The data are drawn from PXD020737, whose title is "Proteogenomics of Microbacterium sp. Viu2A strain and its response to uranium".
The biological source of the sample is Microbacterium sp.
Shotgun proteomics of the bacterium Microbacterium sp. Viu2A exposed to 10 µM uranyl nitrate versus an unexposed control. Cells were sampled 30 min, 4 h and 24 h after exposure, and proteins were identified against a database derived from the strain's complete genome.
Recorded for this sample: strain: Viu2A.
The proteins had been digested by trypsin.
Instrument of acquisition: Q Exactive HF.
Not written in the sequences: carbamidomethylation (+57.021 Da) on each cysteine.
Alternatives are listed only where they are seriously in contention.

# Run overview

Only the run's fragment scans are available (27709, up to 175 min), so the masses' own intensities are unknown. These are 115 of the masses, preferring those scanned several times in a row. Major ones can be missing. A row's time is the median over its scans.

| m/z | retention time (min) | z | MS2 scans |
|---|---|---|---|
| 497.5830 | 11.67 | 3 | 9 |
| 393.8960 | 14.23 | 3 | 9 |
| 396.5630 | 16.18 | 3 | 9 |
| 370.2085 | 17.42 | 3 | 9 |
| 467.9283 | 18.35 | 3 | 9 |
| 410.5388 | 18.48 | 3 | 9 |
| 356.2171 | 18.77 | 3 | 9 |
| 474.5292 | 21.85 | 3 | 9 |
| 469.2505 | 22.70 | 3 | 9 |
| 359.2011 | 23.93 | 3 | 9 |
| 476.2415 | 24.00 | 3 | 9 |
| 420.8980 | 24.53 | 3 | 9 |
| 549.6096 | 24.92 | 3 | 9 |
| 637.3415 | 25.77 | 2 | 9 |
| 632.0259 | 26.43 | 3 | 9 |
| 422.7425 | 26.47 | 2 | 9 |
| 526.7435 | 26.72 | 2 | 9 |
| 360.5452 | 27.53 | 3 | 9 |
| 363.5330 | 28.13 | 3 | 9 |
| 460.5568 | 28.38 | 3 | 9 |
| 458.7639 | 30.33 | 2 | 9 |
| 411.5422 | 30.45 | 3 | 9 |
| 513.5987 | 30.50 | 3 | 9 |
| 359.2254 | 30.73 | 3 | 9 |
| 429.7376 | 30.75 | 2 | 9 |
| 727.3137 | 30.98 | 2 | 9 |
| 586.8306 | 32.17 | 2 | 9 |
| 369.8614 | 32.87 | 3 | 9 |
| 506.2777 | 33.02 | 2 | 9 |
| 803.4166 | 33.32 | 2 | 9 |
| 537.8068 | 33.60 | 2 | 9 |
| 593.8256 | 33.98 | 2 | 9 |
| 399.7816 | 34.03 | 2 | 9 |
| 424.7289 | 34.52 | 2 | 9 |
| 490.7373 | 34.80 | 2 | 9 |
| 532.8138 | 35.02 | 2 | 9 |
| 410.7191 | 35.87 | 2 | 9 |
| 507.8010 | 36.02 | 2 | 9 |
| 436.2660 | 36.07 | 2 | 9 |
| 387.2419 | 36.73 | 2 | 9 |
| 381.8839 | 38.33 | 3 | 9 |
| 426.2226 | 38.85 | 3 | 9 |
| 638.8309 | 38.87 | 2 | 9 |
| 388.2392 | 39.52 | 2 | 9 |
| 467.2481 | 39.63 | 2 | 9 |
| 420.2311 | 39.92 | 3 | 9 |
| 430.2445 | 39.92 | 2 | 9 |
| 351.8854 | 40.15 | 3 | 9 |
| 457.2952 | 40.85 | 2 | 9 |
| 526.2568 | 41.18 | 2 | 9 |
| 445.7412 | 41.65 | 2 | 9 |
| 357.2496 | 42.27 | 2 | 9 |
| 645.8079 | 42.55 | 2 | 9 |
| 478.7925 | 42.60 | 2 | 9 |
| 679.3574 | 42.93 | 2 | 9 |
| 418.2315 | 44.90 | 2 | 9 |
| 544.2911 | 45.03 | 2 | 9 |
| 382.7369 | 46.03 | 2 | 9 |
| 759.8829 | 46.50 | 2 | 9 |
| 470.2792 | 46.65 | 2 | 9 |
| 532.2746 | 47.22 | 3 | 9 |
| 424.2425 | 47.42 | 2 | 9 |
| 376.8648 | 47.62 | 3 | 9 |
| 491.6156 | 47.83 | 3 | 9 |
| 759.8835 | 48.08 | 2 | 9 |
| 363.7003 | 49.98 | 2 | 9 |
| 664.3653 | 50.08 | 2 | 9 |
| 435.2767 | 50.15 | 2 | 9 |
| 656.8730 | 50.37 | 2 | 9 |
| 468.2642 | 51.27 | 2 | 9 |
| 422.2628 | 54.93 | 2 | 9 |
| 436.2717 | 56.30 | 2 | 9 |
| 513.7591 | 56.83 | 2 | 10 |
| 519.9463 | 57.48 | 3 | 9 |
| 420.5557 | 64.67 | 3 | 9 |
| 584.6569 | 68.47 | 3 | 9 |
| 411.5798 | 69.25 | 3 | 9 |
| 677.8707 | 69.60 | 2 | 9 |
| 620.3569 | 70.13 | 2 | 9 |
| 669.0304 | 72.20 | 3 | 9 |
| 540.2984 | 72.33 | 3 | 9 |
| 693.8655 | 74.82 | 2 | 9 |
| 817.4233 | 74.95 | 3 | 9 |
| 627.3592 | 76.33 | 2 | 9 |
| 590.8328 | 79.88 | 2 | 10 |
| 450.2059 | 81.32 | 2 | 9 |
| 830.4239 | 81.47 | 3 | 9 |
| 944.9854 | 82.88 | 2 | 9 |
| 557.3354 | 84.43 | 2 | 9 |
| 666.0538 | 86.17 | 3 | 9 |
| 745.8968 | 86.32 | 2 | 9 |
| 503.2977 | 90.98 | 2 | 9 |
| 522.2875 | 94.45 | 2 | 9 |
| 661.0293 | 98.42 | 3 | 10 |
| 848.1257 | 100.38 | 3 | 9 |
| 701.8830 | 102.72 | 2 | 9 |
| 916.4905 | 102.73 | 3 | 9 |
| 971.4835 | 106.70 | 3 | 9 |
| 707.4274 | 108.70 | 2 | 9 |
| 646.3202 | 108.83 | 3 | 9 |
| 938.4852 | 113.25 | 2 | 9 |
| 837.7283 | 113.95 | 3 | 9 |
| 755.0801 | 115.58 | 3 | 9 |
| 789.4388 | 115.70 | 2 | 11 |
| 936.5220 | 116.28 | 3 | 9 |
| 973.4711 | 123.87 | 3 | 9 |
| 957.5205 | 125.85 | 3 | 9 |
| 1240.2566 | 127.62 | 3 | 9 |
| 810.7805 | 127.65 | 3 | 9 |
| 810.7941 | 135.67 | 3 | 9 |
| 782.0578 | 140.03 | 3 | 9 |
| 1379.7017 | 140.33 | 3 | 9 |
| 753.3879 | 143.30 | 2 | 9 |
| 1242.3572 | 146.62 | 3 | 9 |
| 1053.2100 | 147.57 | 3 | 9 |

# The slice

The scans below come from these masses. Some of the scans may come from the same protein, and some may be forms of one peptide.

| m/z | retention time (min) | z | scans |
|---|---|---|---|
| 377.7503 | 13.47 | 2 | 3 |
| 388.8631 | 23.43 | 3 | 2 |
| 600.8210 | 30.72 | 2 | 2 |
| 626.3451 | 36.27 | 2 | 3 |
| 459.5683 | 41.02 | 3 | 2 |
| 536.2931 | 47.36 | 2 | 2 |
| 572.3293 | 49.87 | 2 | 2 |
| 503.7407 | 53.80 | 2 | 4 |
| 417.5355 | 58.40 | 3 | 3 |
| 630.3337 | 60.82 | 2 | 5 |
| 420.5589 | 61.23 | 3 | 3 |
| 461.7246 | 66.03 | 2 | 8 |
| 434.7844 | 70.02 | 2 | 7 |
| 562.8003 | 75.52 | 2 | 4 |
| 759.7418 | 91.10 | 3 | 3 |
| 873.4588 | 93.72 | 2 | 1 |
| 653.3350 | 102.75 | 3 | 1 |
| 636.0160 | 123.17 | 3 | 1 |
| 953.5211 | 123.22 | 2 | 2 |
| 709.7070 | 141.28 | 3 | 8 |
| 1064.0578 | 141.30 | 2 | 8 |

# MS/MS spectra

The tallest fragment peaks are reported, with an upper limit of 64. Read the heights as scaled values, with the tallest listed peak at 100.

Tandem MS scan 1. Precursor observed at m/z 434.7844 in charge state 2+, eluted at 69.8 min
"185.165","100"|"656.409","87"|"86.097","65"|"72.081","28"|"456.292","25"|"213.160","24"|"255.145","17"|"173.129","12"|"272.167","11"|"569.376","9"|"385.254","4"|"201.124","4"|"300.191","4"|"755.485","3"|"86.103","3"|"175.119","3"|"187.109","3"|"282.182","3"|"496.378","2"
Plausible peptides:
1) LVSLALPR	very high
From: 50S ribosomal protein L5 (rplE, A0ACD4B3S2, Microbacterium maritypicum)
Peak identities:
72.081 imm. V
86.097 imm. L/I
173.129 int. SL-CO
175.119 y1
185.165 a2
187.109 int. VS
201.124 int. SL
213.160 b2
255.145 y2-NH3
282.182 b3-H2O
300.191 b3
385.254 y3
456.292 y4
569.376 y5
656.409 y6

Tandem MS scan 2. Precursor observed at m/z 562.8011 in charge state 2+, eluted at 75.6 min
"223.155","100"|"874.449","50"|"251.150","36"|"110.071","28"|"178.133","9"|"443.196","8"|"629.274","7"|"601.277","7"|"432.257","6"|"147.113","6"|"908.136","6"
Plausible peptides:
1) HIPVMDWVK	high
From: Isocitrate dehydrogenase [NADP] (MLI01_13220, A0A4Y4B897, Microbacterium maritypicum)
Peak identities:
110.071 imm. H
147.113 y1
223.155 a2
251.150 b2
432.257 y3
443.196 int. PVMD
629.274 int. PVMDW
874.449 y7

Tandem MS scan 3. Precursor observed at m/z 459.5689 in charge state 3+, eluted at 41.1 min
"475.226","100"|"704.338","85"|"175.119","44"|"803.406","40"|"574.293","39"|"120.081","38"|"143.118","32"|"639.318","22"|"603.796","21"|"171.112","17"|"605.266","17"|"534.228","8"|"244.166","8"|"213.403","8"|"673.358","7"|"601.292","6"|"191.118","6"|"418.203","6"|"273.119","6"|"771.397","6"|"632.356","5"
Plausible peptides:
1) VAFRDDVVGQDR	very high
From: DUF11 domain-containing protein (F6W70_02425, A0AAD3X4N1, Microbacterium maritypicum)
Peak identities:
120.081 imm. F
143.118 a2
171.112 b2
175.119 y1
273.119 y2-NH3
418.203 y3
475.226 y4
534.228 int. FRDD
574.293 y5
603.796 y10 2+
639.318 y11 2+
673.358 y6
704.338 b6
803.406 b7

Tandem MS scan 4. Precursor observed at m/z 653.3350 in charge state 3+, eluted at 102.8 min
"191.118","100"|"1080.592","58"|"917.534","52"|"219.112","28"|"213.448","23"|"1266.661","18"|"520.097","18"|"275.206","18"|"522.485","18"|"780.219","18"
Plausible peptides:
1) AFVDASTWYAELVTEKK	high
From: Sugar ABC transporter substrate-binding protein (PWF71_09375, A0AAJ5V9Q9, Microbacterium maritypicum)
Peak identities:
191.118 a2
219.112 b2
275.206 y2
917.534 y8
1080.592 y9
1266.661 y10

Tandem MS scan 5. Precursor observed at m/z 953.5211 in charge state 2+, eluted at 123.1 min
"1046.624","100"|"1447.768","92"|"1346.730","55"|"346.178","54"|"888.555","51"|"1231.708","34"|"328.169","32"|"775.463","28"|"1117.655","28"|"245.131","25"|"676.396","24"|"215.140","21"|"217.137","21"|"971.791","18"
Plausible peptides:
1) MLTLTDNASAIVTTLVSR	very high
From: Fe-S cluster assembly protein HesB (NMQ05_11975, A0ACD4B2H7, Microbacterium maritypicum)
Peak identities:
215.140 int. LT
217.137 a2
245.131 b2
328.169 b3-H2O
346.178 b3
676.396 y6
775.463 y7
888.555 y8
1046.624 y10
1117.655 y11
1231.708 y12
1346.730 y13
1447.768 y14

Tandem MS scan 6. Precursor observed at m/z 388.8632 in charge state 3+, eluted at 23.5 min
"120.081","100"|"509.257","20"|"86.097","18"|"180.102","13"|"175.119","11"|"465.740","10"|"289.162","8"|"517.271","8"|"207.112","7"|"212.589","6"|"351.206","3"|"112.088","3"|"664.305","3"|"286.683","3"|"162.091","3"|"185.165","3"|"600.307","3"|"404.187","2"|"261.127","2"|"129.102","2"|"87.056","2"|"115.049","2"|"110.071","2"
Plausible peptides:
1) FSNDELRQR	very high
From: 1,2-phenylacetyl-CoA epoxidase subunit A (paaA, A0AAJ5VD30, Microbacterium maritypicum)
Peak identities:
86.097 imm. L/I
87.056 imm. N
112.088 imm. R-NH3
120.081 imm. F
175.119 y1
207.112 a2
286.683 y4 2+
351.206 y5 2+
465.740 y7 2+
509.257 y8 2+

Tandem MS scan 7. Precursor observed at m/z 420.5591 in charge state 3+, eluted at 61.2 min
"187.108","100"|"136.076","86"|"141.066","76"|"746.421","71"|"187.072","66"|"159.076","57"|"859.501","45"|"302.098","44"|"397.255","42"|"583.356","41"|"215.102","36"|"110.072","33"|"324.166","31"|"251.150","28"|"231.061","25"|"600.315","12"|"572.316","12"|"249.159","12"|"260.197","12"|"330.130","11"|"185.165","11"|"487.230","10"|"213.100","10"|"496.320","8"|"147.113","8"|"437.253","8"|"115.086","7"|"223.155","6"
Plausible peptides:
1) ADDVLYSVHLK	very high
From: Isocitrate dehydrogenase [NADP] (MLI01_13220, A0A4Y4B897, Microbacterium maritypicum)
Peak identities:
110.072 imm. H
136.076 imm. Y
147.113 y1
159.076 a2
187.072 b2
187.108 int. SV
215.102 int. DV
223.155 int. HL-CO
231.061 int. DD
251.150 int. HL
260.197 y2
302.098 b3
324.166 int. SVH
330.130 int. DDV
397.255 y3
437.253 int. SVHL
487.230 int. YSVH
496.320 y4
583.356 y5
746.421 y6
859.501 y7

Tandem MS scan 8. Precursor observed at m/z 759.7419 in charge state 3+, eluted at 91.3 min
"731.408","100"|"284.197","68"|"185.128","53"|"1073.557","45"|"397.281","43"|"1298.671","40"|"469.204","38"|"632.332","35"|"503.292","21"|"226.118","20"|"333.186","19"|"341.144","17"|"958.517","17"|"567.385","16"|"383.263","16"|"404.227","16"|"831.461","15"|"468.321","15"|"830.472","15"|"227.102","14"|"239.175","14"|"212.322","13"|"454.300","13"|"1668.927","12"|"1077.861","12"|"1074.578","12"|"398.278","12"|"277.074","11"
Plausible peptides:
1) LAVLVAADPEPQDQVVEVAGTR	very high
From: Fe-S cluster assembly protein HesB (NMQ05_11975, A0ACD4B2H7, Microbacterium maritypicum)
Peak identities:
185.128 b2
226.118 int. PQ
227.102 int. PE
284.197 b3
333.186 y3
341.144 int. PQD
383.263 int. AVLV
397.281 b4
404.227 y4
469.204 int. PQDQ
503.292 y5
567.385 b6
632.332 y6
731.408 y7
830.472 y8
1073.557 y10
1298.671 y12

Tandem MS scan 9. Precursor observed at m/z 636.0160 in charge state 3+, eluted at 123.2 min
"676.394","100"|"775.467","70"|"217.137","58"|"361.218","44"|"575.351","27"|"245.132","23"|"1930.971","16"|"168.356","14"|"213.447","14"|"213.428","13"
The same neutral mass as scan 5, in a different charge state and at about the same time. The peaks in common include that scan's b2, y6 and y7.
Plausible peptides:
1) MLTLTDNASAIVTTLVSR	high
From: Fe-S cluster assembly protein HesB (NMQ05_11975, A0ACD4B2H7, Microbacterium maritypicum)
Peak identities:
217.137 a2
245.132 b2
361.218 y3
575.351 y5
676.394 y6
775.467 y7

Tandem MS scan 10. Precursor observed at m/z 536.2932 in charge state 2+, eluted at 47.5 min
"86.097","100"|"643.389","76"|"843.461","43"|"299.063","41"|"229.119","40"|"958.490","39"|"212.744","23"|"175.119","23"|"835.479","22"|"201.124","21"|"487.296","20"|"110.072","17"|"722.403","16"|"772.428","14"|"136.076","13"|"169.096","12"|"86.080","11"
Plausible peptides:
1) IDAEGVALQR	high
2) LDAEGVALQR	very low
From: Pyruvate dehydrogenase E1 component alpha subunit (MLI01_08530, A0A4Y4B2K8, Microbacterium maritypicum)
Peak identities, assuming the first:
86.097 imm. L/I
175.119 y1
201.124 a2
229.119 b2
487.296 y4
643.389 y6
772.428 y7
843.461 y8
958.490 y9

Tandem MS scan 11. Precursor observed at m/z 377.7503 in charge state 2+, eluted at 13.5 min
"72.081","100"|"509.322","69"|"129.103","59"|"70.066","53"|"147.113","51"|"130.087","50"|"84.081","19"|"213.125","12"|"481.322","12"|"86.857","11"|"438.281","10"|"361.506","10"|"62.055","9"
Plausible peptides:
1) RAPLAVK	very high
From: Isocitrate dehydrogenase [NADP] (MLI01_13220, A0A4Y4B897, Microbacterium maritypicum)
Peak identities:
70.066 imm. P
72.081 imm. V
84.081 imm. K-NH3
129.103 y1-H2O
130.087 y1-NH3
147.113 y1
438.281 b4
481.322 a5
509.322 b5

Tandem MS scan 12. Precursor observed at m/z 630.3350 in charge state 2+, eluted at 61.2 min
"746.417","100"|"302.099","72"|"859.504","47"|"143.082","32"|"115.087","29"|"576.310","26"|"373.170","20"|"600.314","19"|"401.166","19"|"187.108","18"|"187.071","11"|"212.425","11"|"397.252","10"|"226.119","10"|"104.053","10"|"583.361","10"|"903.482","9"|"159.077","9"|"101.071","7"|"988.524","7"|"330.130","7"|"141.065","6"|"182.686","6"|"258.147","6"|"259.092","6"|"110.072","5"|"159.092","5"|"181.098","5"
The same neutral mass as scan 7, in a different charge state and at about the same time. Shared peaks include scan 7's b2, b3, y3, y5, y6 and y7.
Plausible peptides:
1) ADDVLYSVHLK	very high
From: Isocitrate dehydrogenase [NADP] (MLI01_13220, A0A4Y4B897, Microbacterium maritypicum)
Peak identities:
110.072 imm. H
159.077 a2
187.071 b2
187.108 int. SV
302.099 b3
330.130 int. DDV
373.170 a4
397.252 y3
401.166 b4
583.361 y5
746.417 y6
859.504 y7

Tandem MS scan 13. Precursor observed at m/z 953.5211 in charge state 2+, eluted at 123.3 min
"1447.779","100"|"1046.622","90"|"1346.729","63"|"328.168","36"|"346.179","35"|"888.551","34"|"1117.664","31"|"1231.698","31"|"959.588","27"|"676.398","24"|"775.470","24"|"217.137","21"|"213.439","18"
Same precursor as scan 5 and at about the same time. The peaks in common include scan 5's y6, y7, y8, y10, y11, y12, y13 and y14.
Plausible peptides:
1) MLTLTDNASAIVTTLVSR	very high
From: Fe-S cluster assembly protein HesB (NMQ05_11975, A0ACD4B2H7, Microbacterium maritypicum)
Peak identities:
217.137 a2
328.168 b3-H2O
346.179 b3
676.398 y6
775.470 y7
888.551 y8
959.588 y9
1046.622 y10
1117.664 y11
1231.698 y12
1346.729 y13
1447.779 y14

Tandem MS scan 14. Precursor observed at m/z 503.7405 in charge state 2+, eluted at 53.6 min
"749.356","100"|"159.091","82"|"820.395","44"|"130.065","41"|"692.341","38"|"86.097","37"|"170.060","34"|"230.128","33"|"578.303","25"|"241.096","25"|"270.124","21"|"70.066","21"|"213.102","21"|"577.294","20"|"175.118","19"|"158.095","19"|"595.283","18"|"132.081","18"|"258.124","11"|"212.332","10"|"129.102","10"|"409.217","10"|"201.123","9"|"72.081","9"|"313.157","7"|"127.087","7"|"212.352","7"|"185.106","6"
Plausible peptides: no confident match

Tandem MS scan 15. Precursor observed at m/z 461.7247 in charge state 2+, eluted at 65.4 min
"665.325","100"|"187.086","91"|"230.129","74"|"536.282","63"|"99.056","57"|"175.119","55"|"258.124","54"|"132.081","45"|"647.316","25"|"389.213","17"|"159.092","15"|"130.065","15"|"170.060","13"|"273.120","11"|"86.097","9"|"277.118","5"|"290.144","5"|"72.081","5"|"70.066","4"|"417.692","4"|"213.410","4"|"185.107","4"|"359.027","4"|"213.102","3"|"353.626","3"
Plausible peptides:
1) AWEFVDR	very high
From: 50S ribosomal protein L5 (rplE, A0ACD4B3S2, Microbacterium maritypicum)
Peak identities:
72.081 imm. V
159.092 imm. W
175.119 y1
230.129 a2
258.124 b2
273.120 y2-NH3
277.118 int. EF
290.144 y2
389.213 y3
417.692 y6-NH3 2+
536.282 y4
647.316 y5-H2O
665.325 y5

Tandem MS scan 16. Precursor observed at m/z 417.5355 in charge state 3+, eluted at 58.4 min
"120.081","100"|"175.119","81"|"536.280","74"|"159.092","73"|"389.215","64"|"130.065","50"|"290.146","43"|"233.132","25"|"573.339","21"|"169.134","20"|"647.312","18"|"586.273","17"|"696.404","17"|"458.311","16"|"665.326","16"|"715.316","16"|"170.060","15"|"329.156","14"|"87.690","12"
Compared with scan 15, the neutral mass is about 328.15 Da heavier. The peaks in common include that scan's y1, y2, y3, y4 and y5. Moved by the same mass: scan 15's b2 to 586.273 (b5 here).
Plausible peptides:
1) GDRAWEFVDR	very high
From: 50S ribosomal protein L5 (rplE, A0ACD4B3S2, Microbacterium maritypicum)
Peak identities:
120.081 imm. F
159.092 imm. W
175.119 y1
290.146 y2
329.156 b3
389.215 y3
536.280 y4
586.273 b5
647.312 y5-H2O
665.326 y5
715.316 b6

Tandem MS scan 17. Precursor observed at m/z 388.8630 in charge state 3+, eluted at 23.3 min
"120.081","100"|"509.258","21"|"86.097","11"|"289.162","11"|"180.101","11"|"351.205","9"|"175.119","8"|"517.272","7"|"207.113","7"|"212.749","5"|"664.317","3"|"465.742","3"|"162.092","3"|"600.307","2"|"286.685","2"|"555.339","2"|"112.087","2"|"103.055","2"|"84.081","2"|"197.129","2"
The same precursor as scan 6 and at about the same time. The peaks in common include that scan's y1, y4 2+, y5 2+, y7 2+ and y8 2+.
Plausible peptides:
1) FSNDELRQR	very high
From: 1,2-phenylacetyl-CoA epoxidase subunit A (paaA, A0AAJ5VD30, Microbacterium maritypicum)
Peak identities:
86.097 imm. L/I
112.087 imm. R-NH3
120.081 imm. F
175.119 y1
207.113 a2
286.685 y4 2+
351.205 y5 2+
465.742 y7 2+
509.258 y8 2+
555.339 y4-NH3

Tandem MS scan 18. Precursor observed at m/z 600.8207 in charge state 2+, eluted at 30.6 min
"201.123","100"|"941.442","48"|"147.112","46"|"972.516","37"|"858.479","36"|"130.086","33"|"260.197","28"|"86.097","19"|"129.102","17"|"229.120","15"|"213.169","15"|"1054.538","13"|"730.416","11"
Plausible peptides:
1) DLNGAARNELK	very high
From: Primosomal protein (PWF71_06030, A0AAJ5VDH8, Microbacterium maritypicum)
Peak identities:
86.097 imm. L/I
129.102 y1-H2O
130.086 y1-NH3
147.112 y1
201.123 a2
229.120 b2
260.197 y2
730.416 y6
858.479 y8
941.442 b9
972.516 y9
1054.538 b10

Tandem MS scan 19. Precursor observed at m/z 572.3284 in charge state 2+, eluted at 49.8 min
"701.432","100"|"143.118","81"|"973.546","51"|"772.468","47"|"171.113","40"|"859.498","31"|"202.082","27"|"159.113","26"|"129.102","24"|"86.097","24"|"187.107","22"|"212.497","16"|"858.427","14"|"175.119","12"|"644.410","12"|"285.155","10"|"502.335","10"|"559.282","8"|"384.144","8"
Plausible peptides:
1) AVNSAGAALLTR	very high
From: C4-type zinc ribbon domain-containing protein (NMQ05_08280, A0ACD4BBL3, Microbacterium maritypicum)
Peak identities:
86.097 imm. L/I
143.118 a2
171.113 b2
175.119 y1
202.082 int. NS
285.155 b3
502.335 y4
644.410 y6
701.432 y7
772.468 y8
859.498 y9
973.546 y10

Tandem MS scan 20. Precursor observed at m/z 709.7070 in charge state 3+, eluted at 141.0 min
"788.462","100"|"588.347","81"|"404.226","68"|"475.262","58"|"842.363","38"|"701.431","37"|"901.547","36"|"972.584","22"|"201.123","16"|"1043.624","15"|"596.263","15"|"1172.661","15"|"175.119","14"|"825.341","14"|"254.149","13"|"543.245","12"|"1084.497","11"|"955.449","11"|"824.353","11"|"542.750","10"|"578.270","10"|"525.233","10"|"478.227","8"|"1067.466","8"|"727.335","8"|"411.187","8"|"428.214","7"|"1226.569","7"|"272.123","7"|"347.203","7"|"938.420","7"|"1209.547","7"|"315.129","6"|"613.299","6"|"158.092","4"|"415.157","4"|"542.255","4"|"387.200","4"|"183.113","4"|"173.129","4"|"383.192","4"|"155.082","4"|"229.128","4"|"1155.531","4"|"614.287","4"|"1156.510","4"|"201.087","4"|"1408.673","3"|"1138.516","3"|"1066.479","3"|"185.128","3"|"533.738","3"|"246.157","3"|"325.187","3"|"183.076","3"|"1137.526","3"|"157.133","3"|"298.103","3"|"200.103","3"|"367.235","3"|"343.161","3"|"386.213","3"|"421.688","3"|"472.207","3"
Plausible peptides:
1) QADLNANDIEAAISIIAGTAR	very high
From: 50S ribosomal protein L11 (rplK, A0ACD4B4N3, Microbacterium maritypicum)
Peak identities:
157.133 int. AI-CO
158.092 y1-NH3
173.129 int. IS-CO
175.119 y1
183.076 b2-NH3
183.113 int. IS-H2O
185.128 int. AI
200.103 b2
201.087 int. EA
201.123 int. IS
229.128 y2-NH3
246.157 y2
272.123 int. EAA
298.103 b3-NH3
315.129 b3
343.161 int. DLN
347.203 y3
386.213 y4-H2O
387.200 y4-NH3
404.226 y4
411.187 b4-NH3
415.157 int. NAND
428.214 b4
472.207 int. NDIE
475.262 y5
525.233 b5-NH3
542.255 b5
588.347 y6
596.263 b6-NH3
613.299 b6
701.431 y7
727.335 b7
788.462 y8
824.353 b8-H2O
825.341 b8-NH3
842.363 b8
901.547 y9
938.420 b9-NH3
955.449 b9
972.584 y10
1043.624 y11
1066.479 b10-H2O
1067.466 b10-NH3
1084.497 b10
1137.526 b11-H2O
1155.531 b11
1172.661 y12
1209.547 b12-NH3
1226.569 b12
1408.673 b14-H2O

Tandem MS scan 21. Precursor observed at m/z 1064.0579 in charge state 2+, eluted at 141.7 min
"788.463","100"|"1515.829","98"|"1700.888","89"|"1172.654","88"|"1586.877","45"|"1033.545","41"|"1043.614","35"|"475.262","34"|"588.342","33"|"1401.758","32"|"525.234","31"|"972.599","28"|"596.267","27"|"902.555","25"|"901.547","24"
Same neutral mass as scan 20, in a different charge state. The peaks in common include scan 20's y5, y6, y8, y9, y10, y11 and y12.
Plausible peptides:
1) QADLNANDIEAAISIIAGTAR	high
From: 50S ribosomal protein L11 (rplK, A0ACD4B4N3, Microbacterium maritypicum)
Peak identities:
475.262 y5
525.234 b5-NH3
588.342 y6
596.267 b6-NH3
788.463 y8
901.547 y9
902.555 y9 M+1
972.599 y10
1043.614 y11
1172.654 y12

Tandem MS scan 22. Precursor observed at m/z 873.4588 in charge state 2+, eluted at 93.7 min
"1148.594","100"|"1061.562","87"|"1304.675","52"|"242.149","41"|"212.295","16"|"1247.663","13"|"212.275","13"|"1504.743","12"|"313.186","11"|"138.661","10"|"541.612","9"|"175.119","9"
Plausible peptides:
1) AAVAEGVSPELLAEYAR	high
From: C4-type zinc ribbon domain-containing protein (NMQ05_08280, A0ACD4BBL3, Microbacterium maritypicum)
Peak identities:
175.119 y1
242.149 b3
313.186 b4
1061.562 y9
1148.594 y10
1247.663 y11
1304.675 y12

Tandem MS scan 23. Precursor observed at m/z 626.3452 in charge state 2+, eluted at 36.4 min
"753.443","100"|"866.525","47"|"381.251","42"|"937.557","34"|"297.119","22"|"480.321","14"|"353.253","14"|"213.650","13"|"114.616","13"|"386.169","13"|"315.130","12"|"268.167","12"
Plausible peptides:
1) EGQAIGAHVTLR	high
From: 50S ribosomal protein L5 (rplE, A0ACD4B3S2, Microbacterium maritypicum)
Peak identities:
297.119 b3-H2O
315.130 b3
386.169 b4
753.443 y7
866.525 y8
937.557 y9

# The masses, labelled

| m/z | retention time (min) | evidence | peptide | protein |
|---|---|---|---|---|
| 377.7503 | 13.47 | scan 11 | RAPLAVK | Isocitrate dehydrogenase [NADP] (A0A4Y4B897) |
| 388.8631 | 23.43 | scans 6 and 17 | FSNDELRQR | paaA |
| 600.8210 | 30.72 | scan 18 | DLNGAARNELK | Primosomal protein (A0AAJ5VDH8) |
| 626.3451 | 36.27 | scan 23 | EGQAIGAHVTLR | rplE |
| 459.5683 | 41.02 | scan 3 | VAFRDDVVGQDR | DUF11 domain-containing protein (A0AAD3X4N1) |
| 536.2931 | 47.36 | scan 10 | IDAEGVALQR | Pyruvate dehydrogenase E1 component alpha subunit (A0A4Y4B2K8) |
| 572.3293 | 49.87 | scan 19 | AVNSAGAALLTR | C4-type zinc ribbon domain-containing protein (A0ACD4BBL3) |
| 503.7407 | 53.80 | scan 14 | unknown | - |
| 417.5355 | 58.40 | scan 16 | GDRAWEFVDR | rplE |
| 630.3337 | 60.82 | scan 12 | ADDVLYSVHLK | Isocitrate dehydrogenase [NADP] (A0A4Y4B897) |
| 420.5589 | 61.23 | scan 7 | ADDVLYSVHLK | Isocitrate dehydrogenase [NADP] (A0A4Y4B897) |
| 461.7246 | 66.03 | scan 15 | AWEFVDR | rplE |
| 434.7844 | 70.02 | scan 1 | LVSLALPR | rplE |
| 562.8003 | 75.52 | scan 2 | HIPVMDWVK | Isocitrate dehydrogenase [NADP] (A0A4Y4B897) |
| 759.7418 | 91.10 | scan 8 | LAVLVAADPEPQDQVVEVAGTR | Fe-S cluster assembly protein HesB (A0ACD4B2H7) |
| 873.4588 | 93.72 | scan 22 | AAVAEGVSPELLAEYAR | C4-type zinc ribbon domain-containing protein (A0ACD4BBL3) |
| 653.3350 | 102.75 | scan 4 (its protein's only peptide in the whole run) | AFVDASTWYAELVTEKK | Sugar ABC transporter substrate-binding protein (A0AAJ5V9Q9) (rests on one peptide) |
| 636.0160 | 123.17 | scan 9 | MLTLTDNASAIVTTLVSR | Fe-S cluster assembly protein HesB (A0ACD4B2H7) |
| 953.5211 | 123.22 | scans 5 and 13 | MLTLTDNASAIVTTLVSR | Fe-S cluster assembly protein HesB (A0ACD4B2H7) |
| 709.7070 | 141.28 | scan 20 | QADLNANDIEAAISIIAGTAR | rplK |
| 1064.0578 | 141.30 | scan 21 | QADLNANDIEAAISIIAGTAR | rplK |

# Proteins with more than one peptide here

- Scans 1, 15, 16 and 23: 4 peptides of 50S ribosomal protein L5 (rplE, A0ACD4B3S2, Microbacterium maritypicum). These scans cover residues 93-122 of its 196 residues.
- Scans 2, 7, 11 and 12: 3 peptides of Isocitrate dehydrogenase [NADP] (MLI01_13220, A0A4Y4B897, Microbacterium maritypicum). These scans cover residues 146-152, 245-255 and 461-469 of its 739 residues.
- Scans 5, 8, 9 and 13: 2 peptides of Fe-S cluster assembly protein HesB (NMQ05_11975, A0ACD4B2H7, Microbacterium maritypicum). These scans cover residues 1-18 and 43-64 of its 99 residues.
- Scans 19 and 22: 2 peptides of C4-type zinc ribbon domain-containing protein (NMQ05_08280, A0ACD4BBL3, Microbacterium maritypicum). These scans cover residues 170-186 and 188-199 of its 244 residues.